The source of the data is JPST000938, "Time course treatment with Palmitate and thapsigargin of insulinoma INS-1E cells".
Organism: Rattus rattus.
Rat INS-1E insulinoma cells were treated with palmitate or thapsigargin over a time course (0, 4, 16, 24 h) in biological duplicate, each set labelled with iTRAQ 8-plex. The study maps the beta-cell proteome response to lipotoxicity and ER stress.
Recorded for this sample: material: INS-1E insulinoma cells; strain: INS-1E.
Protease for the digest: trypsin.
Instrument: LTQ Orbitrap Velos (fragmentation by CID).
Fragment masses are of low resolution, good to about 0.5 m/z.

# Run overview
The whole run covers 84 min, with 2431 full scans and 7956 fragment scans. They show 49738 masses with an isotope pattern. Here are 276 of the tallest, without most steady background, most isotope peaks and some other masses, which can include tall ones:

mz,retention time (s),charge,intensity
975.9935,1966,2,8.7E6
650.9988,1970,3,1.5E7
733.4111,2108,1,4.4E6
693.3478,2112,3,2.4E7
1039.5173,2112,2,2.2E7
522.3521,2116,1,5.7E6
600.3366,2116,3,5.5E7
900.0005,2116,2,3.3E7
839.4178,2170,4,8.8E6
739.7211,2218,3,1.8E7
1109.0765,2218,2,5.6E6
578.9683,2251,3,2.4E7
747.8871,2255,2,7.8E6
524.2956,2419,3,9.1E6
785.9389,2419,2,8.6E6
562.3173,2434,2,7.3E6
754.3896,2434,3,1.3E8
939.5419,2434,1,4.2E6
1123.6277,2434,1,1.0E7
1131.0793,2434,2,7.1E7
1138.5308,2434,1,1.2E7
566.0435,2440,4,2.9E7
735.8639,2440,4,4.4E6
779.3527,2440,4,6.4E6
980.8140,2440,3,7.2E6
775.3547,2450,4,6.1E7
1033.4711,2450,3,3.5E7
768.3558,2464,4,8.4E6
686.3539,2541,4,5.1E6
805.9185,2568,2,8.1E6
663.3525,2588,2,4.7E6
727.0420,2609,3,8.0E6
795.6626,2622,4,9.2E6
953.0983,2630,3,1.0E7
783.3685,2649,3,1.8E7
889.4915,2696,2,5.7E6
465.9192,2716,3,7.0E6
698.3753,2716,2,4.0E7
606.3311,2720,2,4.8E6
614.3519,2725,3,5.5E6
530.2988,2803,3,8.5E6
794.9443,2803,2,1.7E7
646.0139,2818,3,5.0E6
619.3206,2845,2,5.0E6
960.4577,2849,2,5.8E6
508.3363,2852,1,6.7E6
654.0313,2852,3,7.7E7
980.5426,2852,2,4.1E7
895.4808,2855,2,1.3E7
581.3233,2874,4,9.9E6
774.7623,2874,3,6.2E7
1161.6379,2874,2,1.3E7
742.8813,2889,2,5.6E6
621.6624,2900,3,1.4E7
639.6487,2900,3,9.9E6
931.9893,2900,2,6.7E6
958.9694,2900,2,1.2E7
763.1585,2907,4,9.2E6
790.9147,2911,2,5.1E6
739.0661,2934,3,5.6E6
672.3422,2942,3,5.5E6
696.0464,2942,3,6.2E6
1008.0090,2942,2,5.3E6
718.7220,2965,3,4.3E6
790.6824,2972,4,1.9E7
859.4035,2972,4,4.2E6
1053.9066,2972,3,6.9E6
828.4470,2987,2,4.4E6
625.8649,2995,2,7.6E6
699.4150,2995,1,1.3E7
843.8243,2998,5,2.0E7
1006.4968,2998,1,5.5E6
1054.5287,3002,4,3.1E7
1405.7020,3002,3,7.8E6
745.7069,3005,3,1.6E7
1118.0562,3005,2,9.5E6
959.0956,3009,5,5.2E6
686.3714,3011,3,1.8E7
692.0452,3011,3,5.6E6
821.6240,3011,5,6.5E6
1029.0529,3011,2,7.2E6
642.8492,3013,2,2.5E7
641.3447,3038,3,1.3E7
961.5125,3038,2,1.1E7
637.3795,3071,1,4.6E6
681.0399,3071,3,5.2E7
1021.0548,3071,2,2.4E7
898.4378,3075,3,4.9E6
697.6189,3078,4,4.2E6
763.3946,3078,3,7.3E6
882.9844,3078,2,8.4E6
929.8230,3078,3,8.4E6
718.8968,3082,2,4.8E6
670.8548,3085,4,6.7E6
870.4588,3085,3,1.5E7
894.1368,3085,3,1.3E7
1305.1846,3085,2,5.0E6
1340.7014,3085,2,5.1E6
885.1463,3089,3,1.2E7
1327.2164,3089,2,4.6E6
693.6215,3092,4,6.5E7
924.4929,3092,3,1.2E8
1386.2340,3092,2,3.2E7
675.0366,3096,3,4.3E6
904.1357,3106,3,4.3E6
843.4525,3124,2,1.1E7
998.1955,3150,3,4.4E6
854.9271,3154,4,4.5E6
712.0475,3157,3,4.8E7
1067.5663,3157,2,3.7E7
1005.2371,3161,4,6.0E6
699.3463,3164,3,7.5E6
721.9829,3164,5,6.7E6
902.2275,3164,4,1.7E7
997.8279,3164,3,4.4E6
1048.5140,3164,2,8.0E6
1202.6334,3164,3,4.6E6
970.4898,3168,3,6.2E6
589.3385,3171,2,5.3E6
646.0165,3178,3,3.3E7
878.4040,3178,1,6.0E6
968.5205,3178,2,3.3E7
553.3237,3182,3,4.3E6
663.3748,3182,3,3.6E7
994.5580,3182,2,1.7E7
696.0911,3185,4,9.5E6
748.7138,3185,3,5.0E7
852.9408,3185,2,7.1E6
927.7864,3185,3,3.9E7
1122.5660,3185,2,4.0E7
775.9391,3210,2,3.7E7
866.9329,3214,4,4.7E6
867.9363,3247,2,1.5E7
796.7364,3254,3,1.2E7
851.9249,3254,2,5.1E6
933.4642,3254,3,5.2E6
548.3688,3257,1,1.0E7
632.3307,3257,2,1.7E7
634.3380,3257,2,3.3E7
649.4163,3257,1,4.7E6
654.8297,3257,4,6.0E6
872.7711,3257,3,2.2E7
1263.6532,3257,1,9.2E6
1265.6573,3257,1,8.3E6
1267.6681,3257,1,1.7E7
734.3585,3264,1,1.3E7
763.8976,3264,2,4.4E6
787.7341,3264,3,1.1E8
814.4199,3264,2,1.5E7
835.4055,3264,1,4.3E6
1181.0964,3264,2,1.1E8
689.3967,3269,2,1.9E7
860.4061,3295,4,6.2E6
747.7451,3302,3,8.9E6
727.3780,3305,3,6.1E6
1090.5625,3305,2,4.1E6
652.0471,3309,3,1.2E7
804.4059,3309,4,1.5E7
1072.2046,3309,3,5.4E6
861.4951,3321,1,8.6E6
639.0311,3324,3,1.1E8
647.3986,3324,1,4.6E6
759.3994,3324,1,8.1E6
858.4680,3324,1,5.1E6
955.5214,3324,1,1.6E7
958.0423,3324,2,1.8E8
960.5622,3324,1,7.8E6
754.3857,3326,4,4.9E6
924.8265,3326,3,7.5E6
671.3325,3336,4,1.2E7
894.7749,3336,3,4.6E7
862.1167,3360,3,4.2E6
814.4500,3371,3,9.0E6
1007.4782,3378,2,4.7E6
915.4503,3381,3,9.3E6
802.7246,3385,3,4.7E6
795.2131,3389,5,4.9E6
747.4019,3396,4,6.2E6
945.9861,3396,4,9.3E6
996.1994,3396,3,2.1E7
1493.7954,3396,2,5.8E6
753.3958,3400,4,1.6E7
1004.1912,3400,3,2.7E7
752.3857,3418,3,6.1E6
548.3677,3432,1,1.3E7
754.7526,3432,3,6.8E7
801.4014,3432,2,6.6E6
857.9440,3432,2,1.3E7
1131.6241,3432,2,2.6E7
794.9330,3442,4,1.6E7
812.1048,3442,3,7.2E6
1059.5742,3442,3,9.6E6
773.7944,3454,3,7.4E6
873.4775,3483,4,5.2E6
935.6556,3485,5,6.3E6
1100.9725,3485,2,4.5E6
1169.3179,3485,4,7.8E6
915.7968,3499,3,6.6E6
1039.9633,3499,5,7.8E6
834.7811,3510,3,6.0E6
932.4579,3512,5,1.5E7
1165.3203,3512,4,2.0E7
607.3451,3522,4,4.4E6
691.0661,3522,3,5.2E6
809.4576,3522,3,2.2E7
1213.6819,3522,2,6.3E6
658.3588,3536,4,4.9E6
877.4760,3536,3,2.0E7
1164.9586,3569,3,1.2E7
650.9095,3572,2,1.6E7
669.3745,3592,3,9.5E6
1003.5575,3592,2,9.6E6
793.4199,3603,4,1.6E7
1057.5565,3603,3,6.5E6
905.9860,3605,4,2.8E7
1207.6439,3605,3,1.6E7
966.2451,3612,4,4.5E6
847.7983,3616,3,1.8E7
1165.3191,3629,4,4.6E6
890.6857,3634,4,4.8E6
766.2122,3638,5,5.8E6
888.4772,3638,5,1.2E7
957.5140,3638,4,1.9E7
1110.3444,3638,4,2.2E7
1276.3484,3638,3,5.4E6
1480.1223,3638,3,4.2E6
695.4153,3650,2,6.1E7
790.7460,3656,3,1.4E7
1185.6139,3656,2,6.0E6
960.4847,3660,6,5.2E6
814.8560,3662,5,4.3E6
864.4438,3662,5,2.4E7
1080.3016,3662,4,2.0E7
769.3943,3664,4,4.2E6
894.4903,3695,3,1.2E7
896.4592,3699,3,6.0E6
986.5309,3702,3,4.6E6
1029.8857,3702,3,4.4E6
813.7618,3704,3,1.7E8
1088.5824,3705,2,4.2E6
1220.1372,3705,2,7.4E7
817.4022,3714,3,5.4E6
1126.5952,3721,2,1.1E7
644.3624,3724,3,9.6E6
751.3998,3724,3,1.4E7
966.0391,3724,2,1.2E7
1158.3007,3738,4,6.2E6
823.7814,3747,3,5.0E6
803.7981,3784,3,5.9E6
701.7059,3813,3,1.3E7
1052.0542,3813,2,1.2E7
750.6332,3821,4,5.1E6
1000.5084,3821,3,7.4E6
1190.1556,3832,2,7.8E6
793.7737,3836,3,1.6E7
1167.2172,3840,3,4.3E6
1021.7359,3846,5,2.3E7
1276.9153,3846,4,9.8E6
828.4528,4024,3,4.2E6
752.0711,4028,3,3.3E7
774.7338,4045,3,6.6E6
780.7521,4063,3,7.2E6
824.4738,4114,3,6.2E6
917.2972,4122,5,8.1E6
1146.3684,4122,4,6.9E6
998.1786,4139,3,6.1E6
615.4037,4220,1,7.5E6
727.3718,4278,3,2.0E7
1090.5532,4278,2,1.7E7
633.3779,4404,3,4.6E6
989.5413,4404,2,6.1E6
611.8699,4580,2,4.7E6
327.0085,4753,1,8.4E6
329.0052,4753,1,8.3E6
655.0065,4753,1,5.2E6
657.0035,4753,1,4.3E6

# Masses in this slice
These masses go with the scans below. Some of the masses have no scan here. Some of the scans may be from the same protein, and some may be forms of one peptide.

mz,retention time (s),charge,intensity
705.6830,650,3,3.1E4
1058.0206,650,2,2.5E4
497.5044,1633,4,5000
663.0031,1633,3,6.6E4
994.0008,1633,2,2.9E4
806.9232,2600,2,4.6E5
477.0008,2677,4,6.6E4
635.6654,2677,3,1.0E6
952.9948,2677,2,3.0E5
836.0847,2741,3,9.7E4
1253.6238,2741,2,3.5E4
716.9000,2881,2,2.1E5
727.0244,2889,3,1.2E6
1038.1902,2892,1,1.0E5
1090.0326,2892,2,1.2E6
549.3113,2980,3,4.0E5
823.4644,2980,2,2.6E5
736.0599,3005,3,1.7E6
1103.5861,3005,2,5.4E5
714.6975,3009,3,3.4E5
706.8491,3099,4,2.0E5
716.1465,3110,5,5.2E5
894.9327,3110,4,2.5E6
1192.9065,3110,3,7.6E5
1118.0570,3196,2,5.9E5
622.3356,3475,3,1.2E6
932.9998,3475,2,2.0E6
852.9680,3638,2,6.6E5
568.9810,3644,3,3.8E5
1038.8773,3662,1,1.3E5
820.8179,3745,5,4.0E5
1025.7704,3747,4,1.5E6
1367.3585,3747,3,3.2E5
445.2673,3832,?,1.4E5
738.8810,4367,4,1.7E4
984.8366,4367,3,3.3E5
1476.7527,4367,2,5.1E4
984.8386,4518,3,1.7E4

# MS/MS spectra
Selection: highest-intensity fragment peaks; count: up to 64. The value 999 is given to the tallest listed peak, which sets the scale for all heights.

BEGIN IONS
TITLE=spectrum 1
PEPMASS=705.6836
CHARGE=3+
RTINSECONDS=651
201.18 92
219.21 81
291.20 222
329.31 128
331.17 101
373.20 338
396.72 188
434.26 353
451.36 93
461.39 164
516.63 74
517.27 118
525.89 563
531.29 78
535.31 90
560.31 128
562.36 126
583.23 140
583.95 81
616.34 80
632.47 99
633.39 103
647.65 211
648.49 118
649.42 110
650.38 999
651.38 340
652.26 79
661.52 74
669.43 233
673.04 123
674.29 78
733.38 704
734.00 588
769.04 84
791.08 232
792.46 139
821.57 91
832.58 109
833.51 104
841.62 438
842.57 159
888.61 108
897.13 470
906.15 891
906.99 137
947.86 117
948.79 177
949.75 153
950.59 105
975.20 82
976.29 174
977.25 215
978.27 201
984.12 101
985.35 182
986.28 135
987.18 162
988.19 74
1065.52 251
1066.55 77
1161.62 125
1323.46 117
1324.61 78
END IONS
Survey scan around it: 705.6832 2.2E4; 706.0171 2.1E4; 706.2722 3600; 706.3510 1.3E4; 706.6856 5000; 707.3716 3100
Proposed peptide: (itraq8)-ETN(deam)GNEDEEGRQK(itraq8)
Conf.: 95%
Assignments: 434.26 b1, 451.36 y1, 461.39 y5 2+, 516.63 y6-H2O 2+, 525.89 y6 2+, 535.31 b2, 562.36 y2-NH3, 583.23 y7 2+, 633.39 b3-NH3, 650.38 b3, 651.38 b3 iso1, 733.38 y10 2+, 769.04 b11 2+, 791.08 y11 2+, 792.46 y4, 821.57 b5, 841.62 y12 2+, 1065.52 b7, 1066.55 b7 iso1, 1323.46 b9, 1324.61 b9 iso1

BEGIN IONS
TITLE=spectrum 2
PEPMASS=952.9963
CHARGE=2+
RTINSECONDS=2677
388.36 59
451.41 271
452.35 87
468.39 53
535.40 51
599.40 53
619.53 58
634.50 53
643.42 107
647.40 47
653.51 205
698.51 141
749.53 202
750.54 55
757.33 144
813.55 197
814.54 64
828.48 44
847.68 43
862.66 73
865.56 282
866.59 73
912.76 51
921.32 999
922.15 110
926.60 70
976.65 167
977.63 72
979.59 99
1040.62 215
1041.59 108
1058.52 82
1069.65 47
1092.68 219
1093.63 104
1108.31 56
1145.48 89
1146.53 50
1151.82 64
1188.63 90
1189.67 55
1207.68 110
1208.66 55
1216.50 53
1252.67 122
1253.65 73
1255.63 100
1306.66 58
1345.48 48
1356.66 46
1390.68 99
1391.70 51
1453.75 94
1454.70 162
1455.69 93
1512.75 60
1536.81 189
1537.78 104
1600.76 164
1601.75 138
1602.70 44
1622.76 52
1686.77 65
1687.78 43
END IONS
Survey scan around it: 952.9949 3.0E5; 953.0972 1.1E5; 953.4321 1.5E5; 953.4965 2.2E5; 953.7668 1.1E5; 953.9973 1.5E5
Proposed peptide: (itraq8)-M(ox)FVDLNPDSDK(itraq8)
Conf.: 99%
Assignments: 451.41 y1, 452.35 b1, 599.40 b2, 653.51 y3, 698.51 b3, 813.55 b4, 814.54 b4 iso1, 865.56 y5, 866.59 y5 iso1, 926.60 b5, 979.59 y6, 1040.62 b6, 1041.59 b6 iso1, 1092.68 y7, 1093.63 y7 iso1, 1207.68 y8, 1208.66 y8 iso1, 1252.67 b8, 1253.65 b8 iso1, 1306.66 y9, 1453.75 y10, 1454.70 b10, 1455.69 b10 iso1

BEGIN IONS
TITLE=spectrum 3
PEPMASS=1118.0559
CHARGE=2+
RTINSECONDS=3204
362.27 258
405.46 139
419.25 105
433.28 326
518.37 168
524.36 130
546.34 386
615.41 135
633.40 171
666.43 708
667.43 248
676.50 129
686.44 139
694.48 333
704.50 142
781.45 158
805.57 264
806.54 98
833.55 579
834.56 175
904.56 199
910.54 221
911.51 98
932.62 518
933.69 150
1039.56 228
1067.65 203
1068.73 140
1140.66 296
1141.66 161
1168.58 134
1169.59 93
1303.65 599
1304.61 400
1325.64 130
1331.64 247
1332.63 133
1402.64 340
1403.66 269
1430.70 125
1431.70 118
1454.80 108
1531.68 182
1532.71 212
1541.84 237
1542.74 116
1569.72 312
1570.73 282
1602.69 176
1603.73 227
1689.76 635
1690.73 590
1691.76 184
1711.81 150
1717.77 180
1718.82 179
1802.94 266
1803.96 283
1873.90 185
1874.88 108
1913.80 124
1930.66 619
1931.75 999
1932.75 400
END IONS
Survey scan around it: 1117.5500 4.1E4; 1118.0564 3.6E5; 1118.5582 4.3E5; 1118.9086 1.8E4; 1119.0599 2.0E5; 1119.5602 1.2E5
Proposed peptide: (itraq8)-GAISAEVYTEEDAASYVR
Conf.: 99%
Assignments: 362.27 b1, 405.46 a2, 419.25 y3-H2O, 433.28 b2, 518.37 a3, 524.36 y4, 546.34 b3, 615.41 b4-H2O, 633.40 b4, 666.43 y6, 667.43 y6 iso1, 676.50 a5, 686.44 b5-H2O, 704.50 b5, 781.45 y7, 805.57 a6, 833.55 b6, 834.56 b6 iso1, 904.56 a7, 910.54 y8, 911.51 y8 iso1, 932.62 b7, 933.69 b7 iso1, 1039.56 y9, 1067.65 a8, 1140.66 y10, 1141.66 y10 iso1, 1303.65 y11, 1304.61 y11 iso1, 1325.64 b10, 1402.64 y12, 1403.66 y12 iso1, 1454.80 b11, 1531.68 y13, 1532.71 y13 iso1, 1541.84 a12, 1569.72 b12, 1570.73 b12 iso1, 1602.69 y14, 1689.76 y15, 1690.73 y15 iso1, 1711.81 b14, 1802.94 y16, 1803.96 y16 iso1, 1873.90 y17, 1874.88 y17 iso1

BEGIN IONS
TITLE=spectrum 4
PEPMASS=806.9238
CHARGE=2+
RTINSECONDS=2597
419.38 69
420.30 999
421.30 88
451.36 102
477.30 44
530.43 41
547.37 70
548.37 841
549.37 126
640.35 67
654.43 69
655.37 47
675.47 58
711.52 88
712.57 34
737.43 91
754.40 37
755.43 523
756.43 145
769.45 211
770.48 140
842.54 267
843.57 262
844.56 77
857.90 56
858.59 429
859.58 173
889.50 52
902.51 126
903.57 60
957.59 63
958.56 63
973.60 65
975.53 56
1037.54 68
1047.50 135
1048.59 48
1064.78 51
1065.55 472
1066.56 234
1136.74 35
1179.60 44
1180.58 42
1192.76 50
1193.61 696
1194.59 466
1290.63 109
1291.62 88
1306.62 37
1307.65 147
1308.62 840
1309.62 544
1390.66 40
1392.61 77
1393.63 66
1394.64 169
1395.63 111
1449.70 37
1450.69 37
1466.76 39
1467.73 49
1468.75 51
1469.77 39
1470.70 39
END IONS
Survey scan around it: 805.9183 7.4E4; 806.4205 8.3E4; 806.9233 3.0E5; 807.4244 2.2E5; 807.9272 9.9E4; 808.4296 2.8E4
Proposed peptide: (itraq8)-N(deam)GYDFYPK(itraq8)
Conf.: 98%
Assignments: 420.30 b1, 421.30 b1 iso1, 451.36 y1, 477.30 b2, 530.43 y2-H2O, 548.37 y2, 549.37 y2 iso1, 640.35 b3, 711.52 y3, 712.57 y3 iso1, 737.43 b4-H2O, 755.43 b4, 756.43 b4 iso1, 858.59 y4, 859.58 y4 iso1, 902.51 b5, 903.57 b5 iso1, 973.60 y5, 1037.54 a6, 1047.50 b6-H2O, 1065.55 b6, 1066.56 b6 iso1, 1136.74 y6, 1193.61 y7, 1194.59 y7 iso1

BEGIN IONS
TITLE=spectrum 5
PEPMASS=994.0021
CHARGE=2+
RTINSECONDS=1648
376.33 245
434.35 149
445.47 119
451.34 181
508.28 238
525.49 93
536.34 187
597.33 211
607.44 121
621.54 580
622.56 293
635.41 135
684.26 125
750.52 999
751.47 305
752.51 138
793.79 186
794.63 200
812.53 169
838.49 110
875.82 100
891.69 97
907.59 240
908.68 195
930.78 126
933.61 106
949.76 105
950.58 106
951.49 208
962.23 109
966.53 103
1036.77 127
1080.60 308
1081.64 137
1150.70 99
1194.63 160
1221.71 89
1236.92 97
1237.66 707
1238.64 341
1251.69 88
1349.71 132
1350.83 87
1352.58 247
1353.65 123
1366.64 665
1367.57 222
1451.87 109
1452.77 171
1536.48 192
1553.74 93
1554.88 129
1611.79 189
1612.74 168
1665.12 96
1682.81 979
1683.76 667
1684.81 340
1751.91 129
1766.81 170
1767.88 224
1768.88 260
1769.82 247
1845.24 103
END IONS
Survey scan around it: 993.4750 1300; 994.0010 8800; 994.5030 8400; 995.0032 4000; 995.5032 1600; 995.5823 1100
Proposed peptide: (itraq8)-AC(cam)VDSNENGDLGK(itraq8)
Conf.: 99%
Assignments: 376.33 b1, 434.35 y1-NH3, 451.34 y1, 508.28 y2 or a2, 536.34 b2, 607.44 a3, 621.54 y3, 622.56 y3 iso1, 635.41 b3, 750.52 b4, 751.47 b4 iso1, 907.59 y6, 933.61 b6-H2O, 951.49 b6, 1036.77 y7, 1080.60 b7, 1081.64 b7 iso1, 1150.70 y8, 1194.63 b8, 1237.66 y9, 1238.64 y9 iso1, 1251.69 b9, 1349.71 b10-NH3, 1350.83 b10-NH3 iso1, 1352.58 y10, 1353.65 y10 iso1, 1366.64 b10, 1367.57 b10 iso1, 1451.87 y11, 1611.79 y12, 1612.74 y12 iso1

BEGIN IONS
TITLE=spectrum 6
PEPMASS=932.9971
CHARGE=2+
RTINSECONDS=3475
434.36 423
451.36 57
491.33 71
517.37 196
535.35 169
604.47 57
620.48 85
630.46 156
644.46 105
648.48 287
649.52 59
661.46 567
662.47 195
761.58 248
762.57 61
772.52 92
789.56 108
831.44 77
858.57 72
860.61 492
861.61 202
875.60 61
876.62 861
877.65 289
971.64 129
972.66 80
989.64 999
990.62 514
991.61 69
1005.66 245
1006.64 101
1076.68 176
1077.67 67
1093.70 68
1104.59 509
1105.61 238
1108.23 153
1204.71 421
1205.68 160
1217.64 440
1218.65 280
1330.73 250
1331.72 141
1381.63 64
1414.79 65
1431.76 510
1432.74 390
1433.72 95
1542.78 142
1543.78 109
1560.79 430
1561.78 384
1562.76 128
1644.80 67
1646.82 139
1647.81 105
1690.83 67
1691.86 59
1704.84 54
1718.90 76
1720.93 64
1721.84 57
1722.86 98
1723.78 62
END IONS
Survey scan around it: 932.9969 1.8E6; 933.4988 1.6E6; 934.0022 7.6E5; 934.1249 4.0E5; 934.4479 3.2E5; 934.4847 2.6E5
Proposed peptide: (itraq8)-ETLLDEAQPLFER
Conf.: 99%
Assignments: 434.36 b1, 451.36 y3, 517.37 b2-H2O, 535.35 b2, 620.48 a3, 630.46 b3-H2O, 644.46 y5-NH3, 648.48 b3, 649.52 b3 iso1, 661.46 y5, 662.47 y5 iso1, 761.58 b4, 762.57 b4 iso1, 772.52 y6-NH3, 789.56 y6, 858.57 b5-H2O, 860.61 y7, 861.61 y7 iso1, 876.62 b5, 877.65 b5 iso1, 971.64 y8-H2O, 972.66 y8-H2O iso1, 989.64 y8, 990.62 y8 iso1, 1005.66 b6, 1006.64 b6 iso1, 1076.68 b7, 1077.67 b7 iso1, 1104.59 y9, 1105.61 y9 iso1, 1204.71 b8, 1205.68 b8 iso1, 1217.64 y10, 1218.65 y10 iso1, 1330.73 y11, 1331.72 y11 iso1, 1431.76 y12, 1432.74 y12 iso1, 1690.83 b12, 1691.86 b12 iso1

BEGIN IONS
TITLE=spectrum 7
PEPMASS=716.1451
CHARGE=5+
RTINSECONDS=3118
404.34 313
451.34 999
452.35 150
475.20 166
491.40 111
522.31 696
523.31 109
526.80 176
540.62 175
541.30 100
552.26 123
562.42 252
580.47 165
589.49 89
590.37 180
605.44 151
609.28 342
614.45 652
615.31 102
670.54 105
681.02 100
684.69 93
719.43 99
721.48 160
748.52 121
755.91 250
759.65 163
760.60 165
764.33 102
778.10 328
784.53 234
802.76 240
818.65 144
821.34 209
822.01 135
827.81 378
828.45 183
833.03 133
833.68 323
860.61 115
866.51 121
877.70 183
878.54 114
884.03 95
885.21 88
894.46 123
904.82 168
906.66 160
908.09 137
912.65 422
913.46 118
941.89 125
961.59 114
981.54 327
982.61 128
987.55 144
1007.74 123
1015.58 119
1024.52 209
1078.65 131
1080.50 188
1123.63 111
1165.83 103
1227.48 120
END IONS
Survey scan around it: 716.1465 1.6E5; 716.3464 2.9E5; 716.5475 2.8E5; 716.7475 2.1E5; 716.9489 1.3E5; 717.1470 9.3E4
Proposed peptide: (itraq8)-VADEM(ox)DVM(ox)LGQEVGYSIRFEDC(cam)SSAK(itraq8)
Conf.: 99%
Assignments: 404.34 b1, 451.34 y1, 452.35 y1 iso1, 475.20 b2, 522.31 y2, 523.31 y2 iso1, 562.42 a3, 590.37 b3, 609.28 y3, 614.45 b8 2+, 719.43 b4, 866.51 b5, 877.70 b13 2+, 912.65 y13 2+, 981.54 b6, 982.61 b6 iso1, 987.55 b15 2+, 1080.50 b7, 1165.83 b18 2+, 1227.48 b8

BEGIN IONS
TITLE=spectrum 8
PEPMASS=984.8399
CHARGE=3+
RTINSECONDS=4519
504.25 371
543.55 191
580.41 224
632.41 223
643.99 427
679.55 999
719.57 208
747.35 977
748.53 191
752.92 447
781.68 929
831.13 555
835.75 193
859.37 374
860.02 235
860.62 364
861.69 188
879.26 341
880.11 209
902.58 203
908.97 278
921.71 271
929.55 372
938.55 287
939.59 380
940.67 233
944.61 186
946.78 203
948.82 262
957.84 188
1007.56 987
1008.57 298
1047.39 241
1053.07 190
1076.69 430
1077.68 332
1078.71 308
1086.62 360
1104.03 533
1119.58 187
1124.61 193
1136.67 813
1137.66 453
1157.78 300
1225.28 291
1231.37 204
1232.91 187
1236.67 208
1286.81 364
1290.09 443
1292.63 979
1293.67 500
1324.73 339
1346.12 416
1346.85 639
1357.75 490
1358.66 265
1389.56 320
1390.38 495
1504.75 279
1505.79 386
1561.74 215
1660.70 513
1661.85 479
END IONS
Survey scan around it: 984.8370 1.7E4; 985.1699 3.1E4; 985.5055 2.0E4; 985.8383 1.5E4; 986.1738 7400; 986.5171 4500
Proposed peptide: (itraq8)-SLTLGYM(ox)AEAFGVGVEFIDQELSR
Conf.: 99%
Assignments: 504.25 y4, 632.41 y5, 719.57 b4, 747.35 y6, 781.68 b12 2+, 831.13 b13 2+, 859.37 b14 2+, 908.97 b15 2+, 939.59 b6, 940.67 b6 iso1, 1007.56 y8, 1008.57 y8 iso1, 1047.39 b17 2+, 1086.62 b7, 1104.03 b18 2+, 1119.58 y9-NH3, 1136.67 y9, 1137.66 y9 iso1, 1157.78 b8, 1225.28 b20 2+, 1286.81 b9, 1290.09 b21 2+, 1292.63 y11, 1293.67 y11 iso1, 1346.12 b22 2+, 1357.75 b10, 1358.66 b10 iso1, 1389.56 b23 2+, 1504.75 b11, 1561.74 b12

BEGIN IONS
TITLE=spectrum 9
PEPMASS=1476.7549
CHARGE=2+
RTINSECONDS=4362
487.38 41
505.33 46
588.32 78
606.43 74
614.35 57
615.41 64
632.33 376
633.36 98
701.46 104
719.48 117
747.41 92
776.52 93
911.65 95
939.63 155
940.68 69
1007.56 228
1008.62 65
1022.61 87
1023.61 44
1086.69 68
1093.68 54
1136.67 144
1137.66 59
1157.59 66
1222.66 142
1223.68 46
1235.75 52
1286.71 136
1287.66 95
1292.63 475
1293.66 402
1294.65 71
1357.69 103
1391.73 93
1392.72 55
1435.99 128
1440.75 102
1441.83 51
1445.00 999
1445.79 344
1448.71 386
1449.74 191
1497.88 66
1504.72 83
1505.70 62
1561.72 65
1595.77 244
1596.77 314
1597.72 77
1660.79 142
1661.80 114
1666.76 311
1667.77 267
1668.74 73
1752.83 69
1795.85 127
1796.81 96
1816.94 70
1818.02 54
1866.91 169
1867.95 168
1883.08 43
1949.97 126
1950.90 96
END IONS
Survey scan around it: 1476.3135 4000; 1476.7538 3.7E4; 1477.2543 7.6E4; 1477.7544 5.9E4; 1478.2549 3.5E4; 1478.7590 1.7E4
The same neutral mass as scan 8, in a different charge state, but 3 min earlier. Recurring here: scan 8's b10, b11, b12, y5, y6, y8, y9 and y11.
Proposed peptide: (itraq8)-SLTLGYM(ox)AEAFGVGVEFIDQELSR
Conf.: 99%
Assignments: 487.38 b2-H2O, 505.33 b2, 588.32 b3-H2O, 606.43 b3, 614.35 y5-H2O, 615.41 y5-NH3, 632.33 y5, 633.36 y5 iso1, 701.46 b4-H2O, 719.48 b4, 747.41 y6, 776.52 b5, 911.65 a6, 939.63 b6, 940.68 b6 iso1, 1007.56 y8, 1008.62 y8 iso1, 1086.69 b7, 1136.67 y9, 1137.66 y9 iso1, 1157.59 b8, 1235.75 y10, 1286.71 b9, 1287.66 b9 iso1, 1292.63 y11, 1293.66 y11 iso1, 1357.69 b10, 1391.73 y12, 1392.72 y12 iso1, 1448.71 y13, 1449.74 y13 iso1, 1504.72 b11, 1505.70 b11 iso1, 1561.72 b12, 1595.77 y14, 1660.79 b13, 1661.80 b13 iso1, 1666.76 y15, 1667.77 y15 iso1, 1795.85 y16, 1796.81 y16 iso1, 1816.94 b15, 1818.02 b15 iso1, 1866.91 y17, 1867.95 y17 iso1

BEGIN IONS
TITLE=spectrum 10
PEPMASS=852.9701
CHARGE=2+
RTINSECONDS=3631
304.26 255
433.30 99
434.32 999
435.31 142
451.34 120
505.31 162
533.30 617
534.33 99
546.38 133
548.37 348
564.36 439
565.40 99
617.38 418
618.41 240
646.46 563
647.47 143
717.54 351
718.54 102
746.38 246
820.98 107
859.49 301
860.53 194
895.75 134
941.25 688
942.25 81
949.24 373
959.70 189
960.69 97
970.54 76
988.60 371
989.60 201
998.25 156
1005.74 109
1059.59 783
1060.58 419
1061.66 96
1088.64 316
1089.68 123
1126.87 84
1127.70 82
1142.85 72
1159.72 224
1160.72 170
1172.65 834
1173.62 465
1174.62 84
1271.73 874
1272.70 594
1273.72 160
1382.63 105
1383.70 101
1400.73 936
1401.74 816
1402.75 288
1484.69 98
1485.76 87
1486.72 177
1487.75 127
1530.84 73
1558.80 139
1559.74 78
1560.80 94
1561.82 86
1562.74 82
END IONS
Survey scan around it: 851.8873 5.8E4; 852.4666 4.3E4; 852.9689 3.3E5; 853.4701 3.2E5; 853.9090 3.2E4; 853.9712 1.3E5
Proposed peptide: (itraq8)-EVLAELEALEER
Conf.: 99%
Assignments: 304.26 y2, 433.30 y3, 434.32 b1, 435.31 b1 iso1, 505.31 a2, 533.30 b2, 534.33 b2 iso1, 546.38 y4, 617.38 y5, 646.46 b3, 647.47 b3 iso1, 717.54 b4, 718.54 b4 iso1, 746.38 y6, 859.49 y7, 860.53 y7 iso1, 959.70 b6, 960.69 b6 iso1, 970.54 y8-H2O, 988.60 y8, 989.60 y8 iso1, 1059.59 y9, 1060.58 y9 iso1, 1088.64 b7, 1089.68 b7 iso1, 1159.72 b8, 1160.72 b8 iso1, 1172.65 y10, 1173.62 y10 iso1, 1271.73 y11, 1530.84 b11

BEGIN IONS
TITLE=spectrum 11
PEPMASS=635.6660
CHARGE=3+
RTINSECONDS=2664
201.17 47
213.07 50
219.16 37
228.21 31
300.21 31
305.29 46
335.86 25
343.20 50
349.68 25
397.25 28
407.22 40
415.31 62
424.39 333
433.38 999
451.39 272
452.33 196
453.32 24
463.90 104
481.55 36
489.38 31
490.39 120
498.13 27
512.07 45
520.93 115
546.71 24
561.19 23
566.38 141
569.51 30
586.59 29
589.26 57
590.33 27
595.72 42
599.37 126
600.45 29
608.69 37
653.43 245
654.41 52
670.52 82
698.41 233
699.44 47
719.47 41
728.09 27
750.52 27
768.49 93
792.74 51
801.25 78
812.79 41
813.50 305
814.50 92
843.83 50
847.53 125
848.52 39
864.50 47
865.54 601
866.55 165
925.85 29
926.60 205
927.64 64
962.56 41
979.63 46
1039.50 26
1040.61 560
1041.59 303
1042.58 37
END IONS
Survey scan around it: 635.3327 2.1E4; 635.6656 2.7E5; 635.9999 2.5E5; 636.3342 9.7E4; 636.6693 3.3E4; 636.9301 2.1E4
The same neutral mass as scan 2, in a different charge state and at about the same time. Shared peaks include scan 2's b3, b4, b5, b6, y1, y3, y5 and y6.
Proposed peptide: (itraq8)-M(ox)FVDLNPDSDK(itraq8)
Conf.: 99%
Assignments: 424.39 a1, 433.38 y5 2+ or y1-H2O, 451.39 y1, 463.90 b5 2+, 490.39 y6 2+, 520.93 b6 2+, 566.38 y2, 569.51 b7 2+, 599.37 b2, 600.45 b2 iso1, 653.43 y3, 654.41 y3 iso1, 670.52 b9 2+ or a3, 698.41 b3, 699.44 b3 iso1, 750.52 y4-H2O, 768.49 y4, 813.50 b4, 814.50 b4 iso1, 847.53 y5-H2O, 865.54 y5, 866.55 y5 iso1, 926.60 b5, 927.64 b5 iso1, 962.56 y6-NH3, 979.63 y6, 1040.61 b6, 1041.59 b6 iso1

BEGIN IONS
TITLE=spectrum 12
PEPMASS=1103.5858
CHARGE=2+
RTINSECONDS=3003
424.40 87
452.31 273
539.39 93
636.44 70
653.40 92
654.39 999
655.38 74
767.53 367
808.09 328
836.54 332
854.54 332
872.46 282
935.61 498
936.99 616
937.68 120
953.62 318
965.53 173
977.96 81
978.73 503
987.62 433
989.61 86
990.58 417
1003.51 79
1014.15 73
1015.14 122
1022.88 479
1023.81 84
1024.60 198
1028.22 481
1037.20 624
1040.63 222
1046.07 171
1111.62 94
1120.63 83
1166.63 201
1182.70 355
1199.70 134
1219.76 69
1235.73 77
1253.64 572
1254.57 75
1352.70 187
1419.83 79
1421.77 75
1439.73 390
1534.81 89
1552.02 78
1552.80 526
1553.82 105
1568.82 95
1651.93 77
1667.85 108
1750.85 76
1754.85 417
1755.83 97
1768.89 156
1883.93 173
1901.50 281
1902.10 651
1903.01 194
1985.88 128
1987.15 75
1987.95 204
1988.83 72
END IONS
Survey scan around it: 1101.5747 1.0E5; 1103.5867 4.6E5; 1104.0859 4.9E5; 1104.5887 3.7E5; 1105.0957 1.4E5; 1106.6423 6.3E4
Proposed peptide: (itraq8)-FSDLSVSAAK(itraq8)EETVD
Conf.: 99%
Assignments: 424.40 a1, 452.31 b1, 539.39 b2, 636.44 b3-H2O, 654.39 b3, 655.38 b3 iso1, 767.53 b4, 808.09 b10 2+, 836.54 b5-H2O, 854.54 b5, 872.46 b11 2+, 935.61 b6-H2O, 936.99 b12 2+, 953.62 b6, 987.62 b13 2+, 1024.60 y6, 1037.20 b14 2+, 1040.63 b7, 1111.62 b8, 1166.63 y8, 1182.70 b9, 1235.73 y9-H2O, 1253.64 y9, 1254.57 y9 iso1, 1352.70 y10, 1421.77 y11-H2O, 1439.73 y11, 1534.81 y12-H2O, 1552.80 y12, 1553.82 y12 iso1, 1667.85 y13, 1754.85 y14, 1755.83 y14 iso1

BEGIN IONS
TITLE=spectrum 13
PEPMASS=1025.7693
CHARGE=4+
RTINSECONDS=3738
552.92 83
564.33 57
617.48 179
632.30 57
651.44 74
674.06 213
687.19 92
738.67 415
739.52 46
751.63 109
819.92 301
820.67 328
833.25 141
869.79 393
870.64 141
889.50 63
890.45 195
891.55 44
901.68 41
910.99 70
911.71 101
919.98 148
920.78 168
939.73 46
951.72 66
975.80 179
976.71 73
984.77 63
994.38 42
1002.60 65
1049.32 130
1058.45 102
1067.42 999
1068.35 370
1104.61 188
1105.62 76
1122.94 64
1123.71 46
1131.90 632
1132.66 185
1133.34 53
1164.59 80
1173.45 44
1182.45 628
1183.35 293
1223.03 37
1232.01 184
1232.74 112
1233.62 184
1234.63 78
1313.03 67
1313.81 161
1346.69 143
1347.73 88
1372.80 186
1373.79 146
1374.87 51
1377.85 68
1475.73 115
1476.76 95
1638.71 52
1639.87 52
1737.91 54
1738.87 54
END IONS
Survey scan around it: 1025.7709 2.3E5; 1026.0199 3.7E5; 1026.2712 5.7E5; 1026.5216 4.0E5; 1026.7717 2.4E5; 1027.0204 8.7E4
Proposed peptide: (itraq8)-GSDSPAADVEIEYVTEEPEIYEPNFIFFK(itraq8)R
Conf.: 99%
Assignments: 552.92 b9 2+, 564.33 b3, 617.48 b10 2+, 651.44 b4, 674.06 b11 2+, 687.19 y8 2+, 738.67 b12 2+, 751.63 y9 2+, 819.92 b13 2+, 833.25 y10 2+, 889.50 y11 2+, 890.45 b7, 891.55 b7 iso1, 901.68 y4, 910.99 b15-H2O 2+, 919.98 b15 2+, 984.77 b16 2+, 1002.60 y13 2+, 1049.32 b17 2+, 1104.61 b9, 1105.62 b9 iso1, 1131.90 y15 2+, 1182.45 y16 2+, 1232.01 y17 2+, 1233.62 b10, 1234.63 b10 iso1, 1346.69 b11, 1347.73 b11 iso1, 1372.80 y8, 1373.79 y8 iso1, 1377.85 y19 2+, 1475.73 b12, 1476.76 b12 iso1, 1638.71 b13, 1639.87 b13 iso1, 1737.91 b14, 1738.87 b14 iso1

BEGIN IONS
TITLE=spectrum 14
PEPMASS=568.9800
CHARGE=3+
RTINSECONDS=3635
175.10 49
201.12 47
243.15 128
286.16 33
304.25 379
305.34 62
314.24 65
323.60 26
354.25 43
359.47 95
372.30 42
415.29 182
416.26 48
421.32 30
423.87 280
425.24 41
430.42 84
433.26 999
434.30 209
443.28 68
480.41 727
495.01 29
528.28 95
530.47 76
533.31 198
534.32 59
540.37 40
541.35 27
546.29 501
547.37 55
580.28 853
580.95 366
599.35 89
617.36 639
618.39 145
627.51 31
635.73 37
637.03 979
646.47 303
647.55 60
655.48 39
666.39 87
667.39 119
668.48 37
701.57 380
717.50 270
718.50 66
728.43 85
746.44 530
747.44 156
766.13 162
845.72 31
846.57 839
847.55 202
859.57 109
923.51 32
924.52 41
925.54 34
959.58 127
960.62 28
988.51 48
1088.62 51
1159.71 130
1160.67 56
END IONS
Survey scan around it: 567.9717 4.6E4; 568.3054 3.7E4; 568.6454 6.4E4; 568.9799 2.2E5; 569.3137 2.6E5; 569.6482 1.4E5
The same neutral mass as scan 10, at another charge and at about the same time. The peaks in common include that scan's b8, y2, y3, y4, y5, y6, y7 and y8.
Proposed peptide: (itraq8)-EVLAELEALEER
Conf.: 99%
Assignments: 175.10 y1, 286.16 y2-H2O, 304.25 y2, 359.47 b4 2+, 415.29 y3-H2O, 421.32 y7-H2O 2+, 423.87 b5 2+, 430.42 y7 2+, 433.26 y3, 480.41 b6 2+, 495.01 y8 2+, 528.28 y4-H2O, 530.47 y9 2+, 533.31 b2, 534.32 b2 iso1, 546.29 y4, 547.37 y4 iso1, 580.28 b8 2+, 599.35 y5-H2O, 617.36 y5, 618.39 y5 iso1, 637.03 b9 2+, 646.47 b3, 647.55 b3 iso1, 701.57 b10 2+, 717.50 b4, 718.50 b4 iso1, 728.43 y6-H2O, 746.44 y6, 747.44 y6 iso1, 766.13 b11 2+, 846.57 b5, 847.55 b5 iso1, 859.57 y7, 959.58 b6, 960.62 b6 iso1, 988.51 y8, 1088.62 b7, 1159.71 b8, 1160.67 b8 iso1

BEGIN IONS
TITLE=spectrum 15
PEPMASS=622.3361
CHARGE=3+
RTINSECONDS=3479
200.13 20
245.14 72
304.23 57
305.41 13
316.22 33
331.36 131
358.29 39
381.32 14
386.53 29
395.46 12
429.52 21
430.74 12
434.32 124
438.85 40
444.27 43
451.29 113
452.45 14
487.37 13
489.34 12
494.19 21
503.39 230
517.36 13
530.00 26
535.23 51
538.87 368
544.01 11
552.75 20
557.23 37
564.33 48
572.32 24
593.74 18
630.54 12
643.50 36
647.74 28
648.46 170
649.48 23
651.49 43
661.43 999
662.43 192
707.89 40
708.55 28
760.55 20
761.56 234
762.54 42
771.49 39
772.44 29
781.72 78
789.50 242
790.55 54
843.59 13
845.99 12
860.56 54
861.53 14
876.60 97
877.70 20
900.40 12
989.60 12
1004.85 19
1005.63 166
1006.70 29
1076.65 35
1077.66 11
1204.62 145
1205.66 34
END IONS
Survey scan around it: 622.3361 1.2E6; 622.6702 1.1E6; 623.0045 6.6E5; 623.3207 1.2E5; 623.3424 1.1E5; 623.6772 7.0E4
Same neutral mass as scan 6, in a different charge state and at about the same time. Recurring here: scan 6's b6, b7, b8, y3, y5, y6, y7 and y8.
Proposed peptide: (itraq8)-ETLLDEAQPLFER
Conf.: 99%
Assignments: 304.23 y2, 331.36 y5 2+, 434.32 b1, 451.29 y3, 452.45 y3 iso1, 503.39 b6 2+, 530.00 b7-H2O 2+, 535.23 b2, 538.87 b7 2+, 552.75 y9 2+, 564.33 y4, 643.50 y5-H2O, 648.46 b3, 649.48 b3 iso1, 651.49 b9 2+, 661.43 y5, 662.43 y5 iso1, 761.56 b4, 762.54 b4 iso1, 771.49 y6-H2O, 781.72 b11 2+, 789.50 y6, 790.55 y6 iso1, 860.56 y7, 861.53 y7 iso1, 876.60 b5, 877.70 b5 iso1, 989.60 y8, 1005.63 b6, 1006.70 b6 iso1, 1076.65 b7, 1077.66 b7 iso1, 1204.62 b8, 1205.66 b8 iso1

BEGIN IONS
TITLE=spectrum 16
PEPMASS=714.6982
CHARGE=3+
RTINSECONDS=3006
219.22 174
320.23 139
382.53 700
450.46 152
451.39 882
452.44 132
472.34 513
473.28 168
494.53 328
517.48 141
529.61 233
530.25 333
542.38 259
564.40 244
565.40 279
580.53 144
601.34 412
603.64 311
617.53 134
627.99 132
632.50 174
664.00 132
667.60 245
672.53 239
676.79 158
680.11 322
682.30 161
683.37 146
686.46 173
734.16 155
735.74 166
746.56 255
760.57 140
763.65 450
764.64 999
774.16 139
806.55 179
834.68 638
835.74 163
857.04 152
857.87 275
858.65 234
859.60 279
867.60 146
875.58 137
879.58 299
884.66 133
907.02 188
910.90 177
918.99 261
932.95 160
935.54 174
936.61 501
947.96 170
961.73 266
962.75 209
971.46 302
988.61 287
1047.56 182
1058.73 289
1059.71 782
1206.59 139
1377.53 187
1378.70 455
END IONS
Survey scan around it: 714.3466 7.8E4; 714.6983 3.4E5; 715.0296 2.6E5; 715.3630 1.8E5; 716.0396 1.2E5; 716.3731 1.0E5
Proposed peptide: (itraq8)-EYYVEAFGDPSEK(itraq8)
Conf.: 99%
Assignments: 451.39 y1, 452.44 y1 iso1, 530.25 b6 2+, 542.38 y7 2+, 580.53 y2, 603.64 b7 2+, 632.50 b8 2+, 667.60 y3, 746.56 y4-H2O, 760.57 b3, 764.64 y4, 859.60 b4, 879.58 y5, 936.61 y6, 988.61 b5, 1059.71 b6, 1206.59 b7, 1378.70 b9

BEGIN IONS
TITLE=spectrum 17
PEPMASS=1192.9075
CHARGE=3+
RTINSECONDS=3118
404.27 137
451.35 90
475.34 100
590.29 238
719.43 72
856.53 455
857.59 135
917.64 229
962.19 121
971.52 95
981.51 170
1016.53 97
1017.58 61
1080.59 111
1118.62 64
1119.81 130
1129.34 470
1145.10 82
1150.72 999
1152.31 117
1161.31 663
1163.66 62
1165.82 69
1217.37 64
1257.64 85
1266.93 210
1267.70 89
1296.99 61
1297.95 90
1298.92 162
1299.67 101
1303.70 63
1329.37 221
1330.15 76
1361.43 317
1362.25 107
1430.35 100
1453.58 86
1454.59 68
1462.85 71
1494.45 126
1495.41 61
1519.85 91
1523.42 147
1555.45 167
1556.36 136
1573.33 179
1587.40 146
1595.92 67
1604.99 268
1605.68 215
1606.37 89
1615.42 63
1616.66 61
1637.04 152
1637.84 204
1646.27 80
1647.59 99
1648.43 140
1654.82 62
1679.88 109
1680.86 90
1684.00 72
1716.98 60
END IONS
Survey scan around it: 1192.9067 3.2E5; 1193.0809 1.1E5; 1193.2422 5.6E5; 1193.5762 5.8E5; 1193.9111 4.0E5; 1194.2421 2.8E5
The same neutral mass as scan 7, at another charge and at about the same time. Shared peaks include scan 7's b1, b2, b3, b4, b6, b7, b18 2+ and y1.
Proposed peptide: (itraq8)-VADEM(ox)DVM(ox)LGQEVGYSIRFEDC(cam)SSAK(itraq8)
Conf.: 90%
Assignments: 404.27 b1, 451.35 y1, 475.34 b2, 590.29 b3, 719.43 b4, 856.53 y5, 857.59 y5 iso1, 962.19 y14 2+, 971.52 y6, 981.51 b6, 1080.59 b7, 1165.82 b18 2+, 1298.92 y20 2+, 1303.70 b20 2+, 1361.43 b21 2+, 1494.45 y23 2+, 1587.40 y25 2+, 1637.84 b12-NH3, 1654.82 b12

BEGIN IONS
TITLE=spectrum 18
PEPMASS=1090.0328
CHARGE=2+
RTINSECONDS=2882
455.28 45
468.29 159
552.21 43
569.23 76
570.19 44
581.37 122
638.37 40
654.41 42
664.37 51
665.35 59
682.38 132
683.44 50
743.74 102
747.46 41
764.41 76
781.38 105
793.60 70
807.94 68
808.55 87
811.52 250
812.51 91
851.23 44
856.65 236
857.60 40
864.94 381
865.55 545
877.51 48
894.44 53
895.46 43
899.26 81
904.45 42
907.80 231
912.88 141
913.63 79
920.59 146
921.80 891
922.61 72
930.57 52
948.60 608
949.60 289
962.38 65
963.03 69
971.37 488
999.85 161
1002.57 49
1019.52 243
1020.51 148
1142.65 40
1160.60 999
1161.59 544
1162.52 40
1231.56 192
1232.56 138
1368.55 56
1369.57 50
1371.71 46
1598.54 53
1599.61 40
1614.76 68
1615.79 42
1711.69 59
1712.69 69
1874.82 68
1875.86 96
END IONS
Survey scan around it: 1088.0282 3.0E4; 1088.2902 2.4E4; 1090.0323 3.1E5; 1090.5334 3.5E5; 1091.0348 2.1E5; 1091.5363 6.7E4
Proposed peptide: (itraq8)-YLTEHPDPNNENIVGY
Conf.: 99%
Assignments: 468.29 b1, 581.37 b2, 654.41 a3, 664.37 b3-H2O, 665.35 b3-NH3, 682.38 b3, 683.44 b3 iso1, 793.60 b4-H2O, 807.94 b11 2+, 808.55 y7, 811.52 b4, 812.51 b4 iso1, 856.65 y15 2+, 864.94 b12 2+, 904.45 y8-H2O, 920.59 a5, 921.80 b13 2+, 930.57 b5-H2O, 948.60 b5, 949.60 b5 iso1, 971.37 b14 2+, 999.85 b15 2+, 1002.57 y9-NH3, 1019.52 y9, 1020.51 y9 iso1, 1142.65 b7-H2O, 1160.60 b7, 1161.59 b7 iso1, 1231.56 y11, 1232.56 y11 iso1, 1368.55 y12, 1369.57 y12 iso1, 1371.71 b9, 1614.76 b11, 1615.79 b11 iso1

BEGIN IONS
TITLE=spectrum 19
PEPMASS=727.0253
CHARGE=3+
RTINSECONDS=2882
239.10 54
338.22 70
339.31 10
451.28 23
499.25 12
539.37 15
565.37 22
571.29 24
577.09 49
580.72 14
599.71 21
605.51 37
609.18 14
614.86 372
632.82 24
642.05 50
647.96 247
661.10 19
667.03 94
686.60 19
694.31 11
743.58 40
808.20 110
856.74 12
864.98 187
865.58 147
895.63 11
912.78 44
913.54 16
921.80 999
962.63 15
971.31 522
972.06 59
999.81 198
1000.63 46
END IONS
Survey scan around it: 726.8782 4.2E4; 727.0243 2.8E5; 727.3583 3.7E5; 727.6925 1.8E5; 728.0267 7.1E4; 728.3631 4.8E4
Same neutral mass as scan 18, at another charge and at about the same time. Shared peaks include scan 18's b11 2+, b12 2+, b13 2+, b14 2+ and b15 2+.
Proposed peptide: (itraq8)-YLTEHPDPNNENIVGY
Conf.: 99%
Assignments: 239.10 y2, 338.22 y3, 451.28 y4, 565.37 y5, 743.58 b10 2+, 808.20 b11 2+, 864.98 b12 2+, 921.80 b13 2+, 971.31 b14 2+, 999.81 b15 2+

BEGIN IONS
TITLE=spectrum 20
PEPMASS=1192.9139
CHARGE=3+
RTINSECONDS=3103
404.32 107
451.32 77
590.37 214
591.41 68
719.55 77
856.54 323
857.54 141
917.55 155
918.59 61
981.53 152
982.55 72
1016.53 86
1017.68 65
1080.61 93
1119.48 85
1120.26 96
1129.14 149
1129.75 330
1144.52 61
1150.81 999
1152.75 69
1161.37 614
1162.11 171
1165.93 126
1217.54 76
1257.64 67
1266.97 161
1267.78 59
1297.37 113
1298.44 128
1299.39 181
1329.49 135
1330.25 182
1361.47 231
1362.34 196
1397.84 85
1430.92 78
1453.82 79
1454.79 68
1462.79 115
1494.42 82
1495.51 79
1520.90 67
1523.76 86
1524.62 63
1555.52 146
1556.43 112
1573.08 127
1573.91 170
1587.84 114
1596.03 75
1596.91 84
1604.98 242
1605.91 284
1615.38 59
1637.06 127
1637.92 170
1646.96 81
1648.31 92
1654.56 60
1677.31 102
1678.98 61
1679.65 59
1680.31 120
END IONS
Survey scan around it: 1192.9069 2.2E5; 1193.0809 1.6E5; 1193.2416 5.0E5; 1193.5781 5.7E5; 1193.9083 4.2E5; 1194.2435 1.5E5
The same precursor as scan 17 and at about the same time. Shared peaks include that scan's b4, b6, b7, b18 2+, b21 2+, y1, y5 and y23 2+.
Proposed peptide: (itraq8)-VADEM(ox)DVM(ox)LGQEVGYSIRFEDC(cam)SSAK(itraq8)
Conf.: 90%
Assignments: 404.32 b1, 451.32 y1, 590.37 b3, 719.55 b4, 856.54 y5, 857.54 y5 iso1, 981.53 b6, 982.55 b6 iso1, 1080.61 b7, 1119.48 y17 2+, 1165.93 b18 2+, 1361.47 b21 2+, 1397.84 b10, 1494.42 y23 2+, 1637.92 b12-NH3

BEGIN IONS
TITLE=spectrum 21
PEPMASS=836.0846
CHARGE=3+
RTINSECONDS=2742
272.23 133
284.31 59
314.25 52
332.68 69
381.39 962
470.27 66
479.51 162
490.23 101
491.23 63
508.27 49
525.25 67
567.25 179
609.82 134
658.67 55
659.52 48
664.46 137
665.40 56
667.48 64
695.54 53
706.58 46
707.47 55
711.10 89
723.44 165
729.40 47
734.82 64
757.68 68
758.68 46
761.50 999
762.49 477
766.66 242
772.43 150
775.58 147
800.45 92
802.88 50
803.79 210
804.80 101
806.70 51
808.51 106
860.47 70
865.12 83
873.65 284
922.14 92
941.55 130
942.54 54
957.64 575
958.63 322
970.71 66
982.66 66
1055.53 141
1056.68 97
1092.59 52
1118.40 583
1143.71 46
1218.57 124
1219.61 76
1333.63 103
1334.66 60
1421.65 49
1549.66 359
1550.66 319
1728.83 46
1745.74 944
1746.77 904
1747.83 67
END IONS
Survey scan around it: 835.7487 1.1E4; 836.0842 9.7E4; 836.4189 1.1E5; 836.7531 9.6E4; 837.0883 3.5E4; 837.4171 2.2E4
Proposed peptide: (itraq8)-GYTSDLNYDSEPVPPPPTPR
Conf.: 99%
Assignments: 272.23 y2, 284.31 y5 2+, 332.68 y6 2+, 381.39 y7 2+, 470.27 y4, 479.51 y9 2+, 525.25 b2, 567.25 y5, 609.82 b8 2+, 664.46 y6, 665.40 y6 iso1, 695.54 b4-H2O, 711.10 b10 2+, 761.50 y7, 762.49 y7 iso1, 766.66 b11-H2O 2+, 775.58 b11 2+, 800.45 a5, 860.47 y8, 873.65 b13 2+, 922.14 b14 2+, 941.55 b6, 942.54 b6 iso1, 957.64 y9, 958.63 y9 iso1, 970.71 b15 2+, 982.66 y18-H2O 2+, 1055.53 b7, 1056.68 b7 iso1, 1118.40 b18 2+, 1218.57 b8, 1219.61 b8 iso1, 1333.63 b9, 1334.66 b9 iso1, 1549.66 b11, 1550.66 b11 iso1, 1728.83 b13-NH3, 1745.74 b13, 1746.77 b13 iso1

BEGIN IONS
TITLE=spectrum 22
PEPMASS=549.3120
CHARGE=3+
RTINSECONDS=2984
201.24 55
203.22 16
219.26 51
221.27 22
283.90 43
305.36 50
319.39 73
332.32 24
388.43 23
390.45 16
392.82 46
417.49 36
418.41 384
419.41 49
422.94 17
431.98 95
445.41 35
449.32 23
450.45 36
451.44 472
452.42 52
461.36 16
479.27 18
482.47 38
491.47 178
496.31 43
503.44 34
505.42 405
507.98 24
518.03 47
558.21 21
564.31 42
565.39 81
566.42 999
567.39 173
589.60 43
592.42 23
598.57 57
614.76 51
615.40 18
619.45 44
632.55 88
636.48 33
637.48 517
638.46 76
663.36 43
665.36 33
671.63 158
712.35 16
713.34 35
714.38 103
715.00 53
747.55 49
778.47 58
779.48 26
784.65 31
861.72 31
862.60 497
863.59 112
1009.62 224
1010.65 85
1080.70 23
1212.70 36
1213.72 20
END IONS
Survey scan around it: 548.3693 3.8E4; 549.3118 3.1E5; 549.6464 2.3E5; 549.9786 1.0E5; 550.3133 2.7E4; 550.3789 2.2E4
Proposed peptide: (itraq8)-ILTDDFADK(itraq8)
Conf.: 99%
Assignments: 283.90 y2 2+, 319.39 y3 2+, 392.82 y4 2+, 418.41 b1, 419.41 b1 iso1, 431.98 b5 2+, 450.45 y5 2+, 451.44 y1, 452.42 y1 iso1, 503.44 a2, 505.42 b6 2+, 507.98 y6 2+, 566.42 y2, 567.39 y2 iso1, 598.57 b8 2+, 619.45 y3-H2O, 632.55 b3, 637.48 y3, 638.46 y3 iso1, 747.55 b4, 784.65 y4, 862.60 b5, 863.59 b5 iso1, 1009.62 b6, 1010.65 b6 iso1, 1080.70 b7

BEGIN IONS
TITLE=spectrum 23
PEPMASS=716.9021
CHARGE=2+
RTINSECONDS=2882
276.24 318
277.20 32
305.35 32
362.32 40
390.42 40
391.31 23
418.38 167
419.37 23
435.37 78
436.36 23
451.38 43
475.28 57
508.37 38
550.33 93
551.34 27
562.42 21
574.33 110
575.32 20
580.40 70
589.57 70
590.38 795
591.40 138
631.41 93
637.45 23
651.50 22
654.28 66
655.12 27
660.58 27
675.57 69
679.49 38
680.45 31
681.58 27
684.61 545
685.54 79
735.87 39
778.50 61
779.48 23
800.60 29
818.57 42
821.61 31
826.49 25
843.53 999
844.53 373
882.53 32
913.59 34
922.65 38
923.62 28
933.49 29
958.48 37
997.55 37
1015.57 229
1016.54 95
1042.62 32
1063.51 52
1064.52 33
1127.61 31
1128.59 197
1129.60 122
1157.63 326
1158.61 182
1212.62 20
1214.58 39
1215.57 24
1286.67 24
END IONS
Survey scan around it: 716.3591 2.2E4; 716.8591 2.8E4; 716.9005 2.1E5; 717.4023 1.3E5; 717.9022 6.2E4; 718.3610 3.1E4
Proposed peptide: (itraq8)-IGDPLLEDTR
Conf.: 99%
Assignments: 276.24 y2, 390.42 a1, 418.38 b1, 419.37 b1 iso1, 475.28 b2, 508.37 y9 2+, 562.42 a3, 590.38 b3, 591.40 b3 iso1, 800.60 b5, 826.49 y7-NH3, 843.53 y7, 844.53 y7 iso1, 913.59 b6, 958.48 y8, 997.55 y9-H2O, 1015.57 y9, 1016.54 y9 iso1, 1042.62 b7, 1157.63 b8, 1158.61 b8 iso1

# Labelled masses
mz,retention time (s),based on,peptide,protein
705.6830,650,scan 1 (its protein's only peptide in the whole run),(itraq8)-ETN(deam)GNEDEEGRQK(itraq8),Ddx23 (rests on one peptide)
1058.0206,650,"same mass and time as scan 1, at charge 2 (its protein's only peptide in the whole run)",(itraq8)-ETN(deam)GNEDEEGRQK(itraq8),Ddx23 (rests on one peptide)
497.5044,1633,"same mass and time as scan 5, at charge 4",(itraq8)-AC(cam)VDSNENGDLGK(itraq8),Tpp2
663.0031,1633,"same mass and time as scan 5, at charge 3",(itraq8)-AC(cam)VDSNENGDLGK(itraq8),Tpp2
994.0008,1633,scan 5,(itraq8)-AC(cam)VDSNENGDLGK(itraq8),Tpp2
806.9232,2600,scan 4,(itraq8)-N(deam)GYDFYPK(itraq8),Tpp2
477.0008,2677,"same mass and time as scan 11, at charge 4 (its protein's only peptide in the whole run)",(itraq8)-M(ox)FVDLNPDSDK(itraq8),Gnaq (or a close relative) (rests on one peptide)
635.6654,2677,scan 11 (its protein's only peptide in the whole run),(itraq8)-M(ox)FVDLNPDSDK(itraq8),Gnaq (or a close relative) (rests on one peptide)
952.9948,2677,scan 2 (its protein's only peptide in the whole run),(itraq8)-M(ox)FVDLNPDSDK(itraq8),Gnaq (or a close relative) (rests on one peptide)
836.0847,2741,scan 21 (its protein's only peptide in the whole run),(itraq8)-GYTSDLNYDSEPVPPPPTPR,Lrp6 (rests on one peptide)
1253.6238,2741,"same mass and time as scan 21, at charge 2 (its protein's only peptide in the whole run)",(itraq8)-GYTSDLNYDSEPVPPPPTPR,Lrp6 (rests on one peptide)
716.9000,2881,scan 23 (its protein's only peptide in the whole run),(itraq8)-IGDPLLEDTR,Aldh9a1 (rests on one peptide)
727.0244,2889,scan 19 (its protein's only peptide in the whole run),(itraq8)-YLTEHPDPNNENIVGY,Prpf8 (rests on one peptide)
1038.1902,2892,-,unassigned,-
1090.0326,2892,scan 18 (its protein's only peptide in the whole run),(itraq8)-YLTEHPDPNNENIVGY,Prpf8 (rests on one peptide)
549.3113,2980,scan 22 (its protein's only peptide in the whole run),(itraq8)-ILTDDFADK(itraq8),Setdb1 (rests on one peptide)
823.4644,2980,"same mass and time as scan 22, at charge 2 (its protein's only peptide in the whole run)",(itraq8)-ILTDDFADK(itraq8),Setdb1 (rests on one peptide)
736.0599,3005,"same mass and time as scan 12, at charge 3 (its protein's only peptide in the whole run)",(itraq8)-FSDLSVSAAK(itraq8)EETVD,Nsd3 (rests on one peptide)
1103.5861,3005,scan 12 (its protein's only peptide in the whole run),(itraq8)-FSDLSVSAAK(itraq8)EETVD,Nsd3 (rests on one peptide)
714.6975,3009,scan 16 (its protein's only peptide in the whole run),(itraq8)-EYYVEAFGDPSEK(itraq8),Nsd1 (rests on one peptide)
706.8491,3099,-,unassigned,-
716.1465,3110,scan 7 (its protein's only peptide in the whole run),(itraq8)-VADEM(ox)DVM(ox)LGQEVGYSIRFEDC(cam)SSAK(itraq8),Dhx15 (rests on one peptide)
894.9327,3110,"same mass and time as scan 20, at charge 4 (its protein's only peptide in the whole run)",(itraq8)-VADEM(ox)DVM(ox)LGQEVGYSIRFEDC(cam)SSAK(itraq8),Dhx15 (rests on one peptide)
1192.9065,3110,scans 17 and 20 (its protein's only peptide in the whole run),(itraq8)-VADEM(ox)DVM(ox)LGQEVGYSIRFEDC(cam)SSAK(itraq8),Dhx15 (rests on one peptide)
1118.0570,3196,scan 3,(itraq8)-GAISAEVYTEEDAASYVR,Prkar1a
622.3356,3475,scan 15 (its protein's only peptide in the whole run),(itraq8)-ETLLDEAQPLFER,Dohh (rests on one peptide)
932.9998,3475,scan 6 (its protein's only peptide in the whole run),(itraq8)-ETLLDEAQPLFER,Dohh (rests on one peptide)
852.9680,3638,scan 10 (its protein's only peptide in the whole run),(itraq8)-EVLAELEALEER,Pck2 (rests on one peptide)
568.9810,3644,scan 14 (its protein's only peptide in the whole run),(itraq8)-EVLAELEALEER,Pck2 (rests on one peptide)
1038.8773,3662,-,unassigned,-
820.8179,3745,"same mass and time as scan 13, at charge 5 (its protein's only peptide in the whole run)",(itraq8)-GSDSPAADVEIEYVTEEPEIYEPNFIFFK(itraq8)R,Sf3b2 (rests on one peptide)
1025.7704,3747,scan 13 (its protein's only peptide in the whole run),(itraq8)-GSDSPAADVEIEYVTEEPEIYEPNFIFFK(itraq8)R,Sf3b2 (rests on one peptide)
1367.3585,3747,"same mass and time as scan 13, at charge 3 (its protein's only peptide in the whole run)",(itraq8)-GSDSPAADVEIEYVTEEPEIYEPNFIFFK(itraq8)R,Sf3b2 (rests on one peptide)
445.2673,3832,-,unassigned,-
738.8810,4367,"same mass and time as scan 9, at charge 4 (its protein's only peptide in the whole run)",(itraq8)-SLTLGYM(ox)AEAFGVGVEFIDQELSR,Psmd6 (rests on one peptide)
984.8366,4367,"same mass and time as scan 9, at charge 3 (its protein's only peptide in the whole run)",(itraq8)-SLTLGYM(ox)AEAFGVGVEFIDQELSR,Psmd6 (rests on one peptide)
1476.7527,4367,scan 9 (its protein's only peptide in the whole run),(itraq8)-SLTLGYM(ox)AEAFGVGVEFIDQELSR,Psmd6 (rests on one peptide)
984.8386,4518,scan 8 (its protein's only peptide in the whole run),(itraq8)-SLTLGYM(ox)AEAFGVGVEFIDQELSR,Psmd6 (rests on one peptide)

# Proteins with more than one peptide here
- Scans 4 and 5: 2 peptides of Tripeptidyl-peptidase 2 (Tpp2, Q64560, Rattus norvegicus). These scans cover residues 116-123 and 208-220 of its 1249 residues.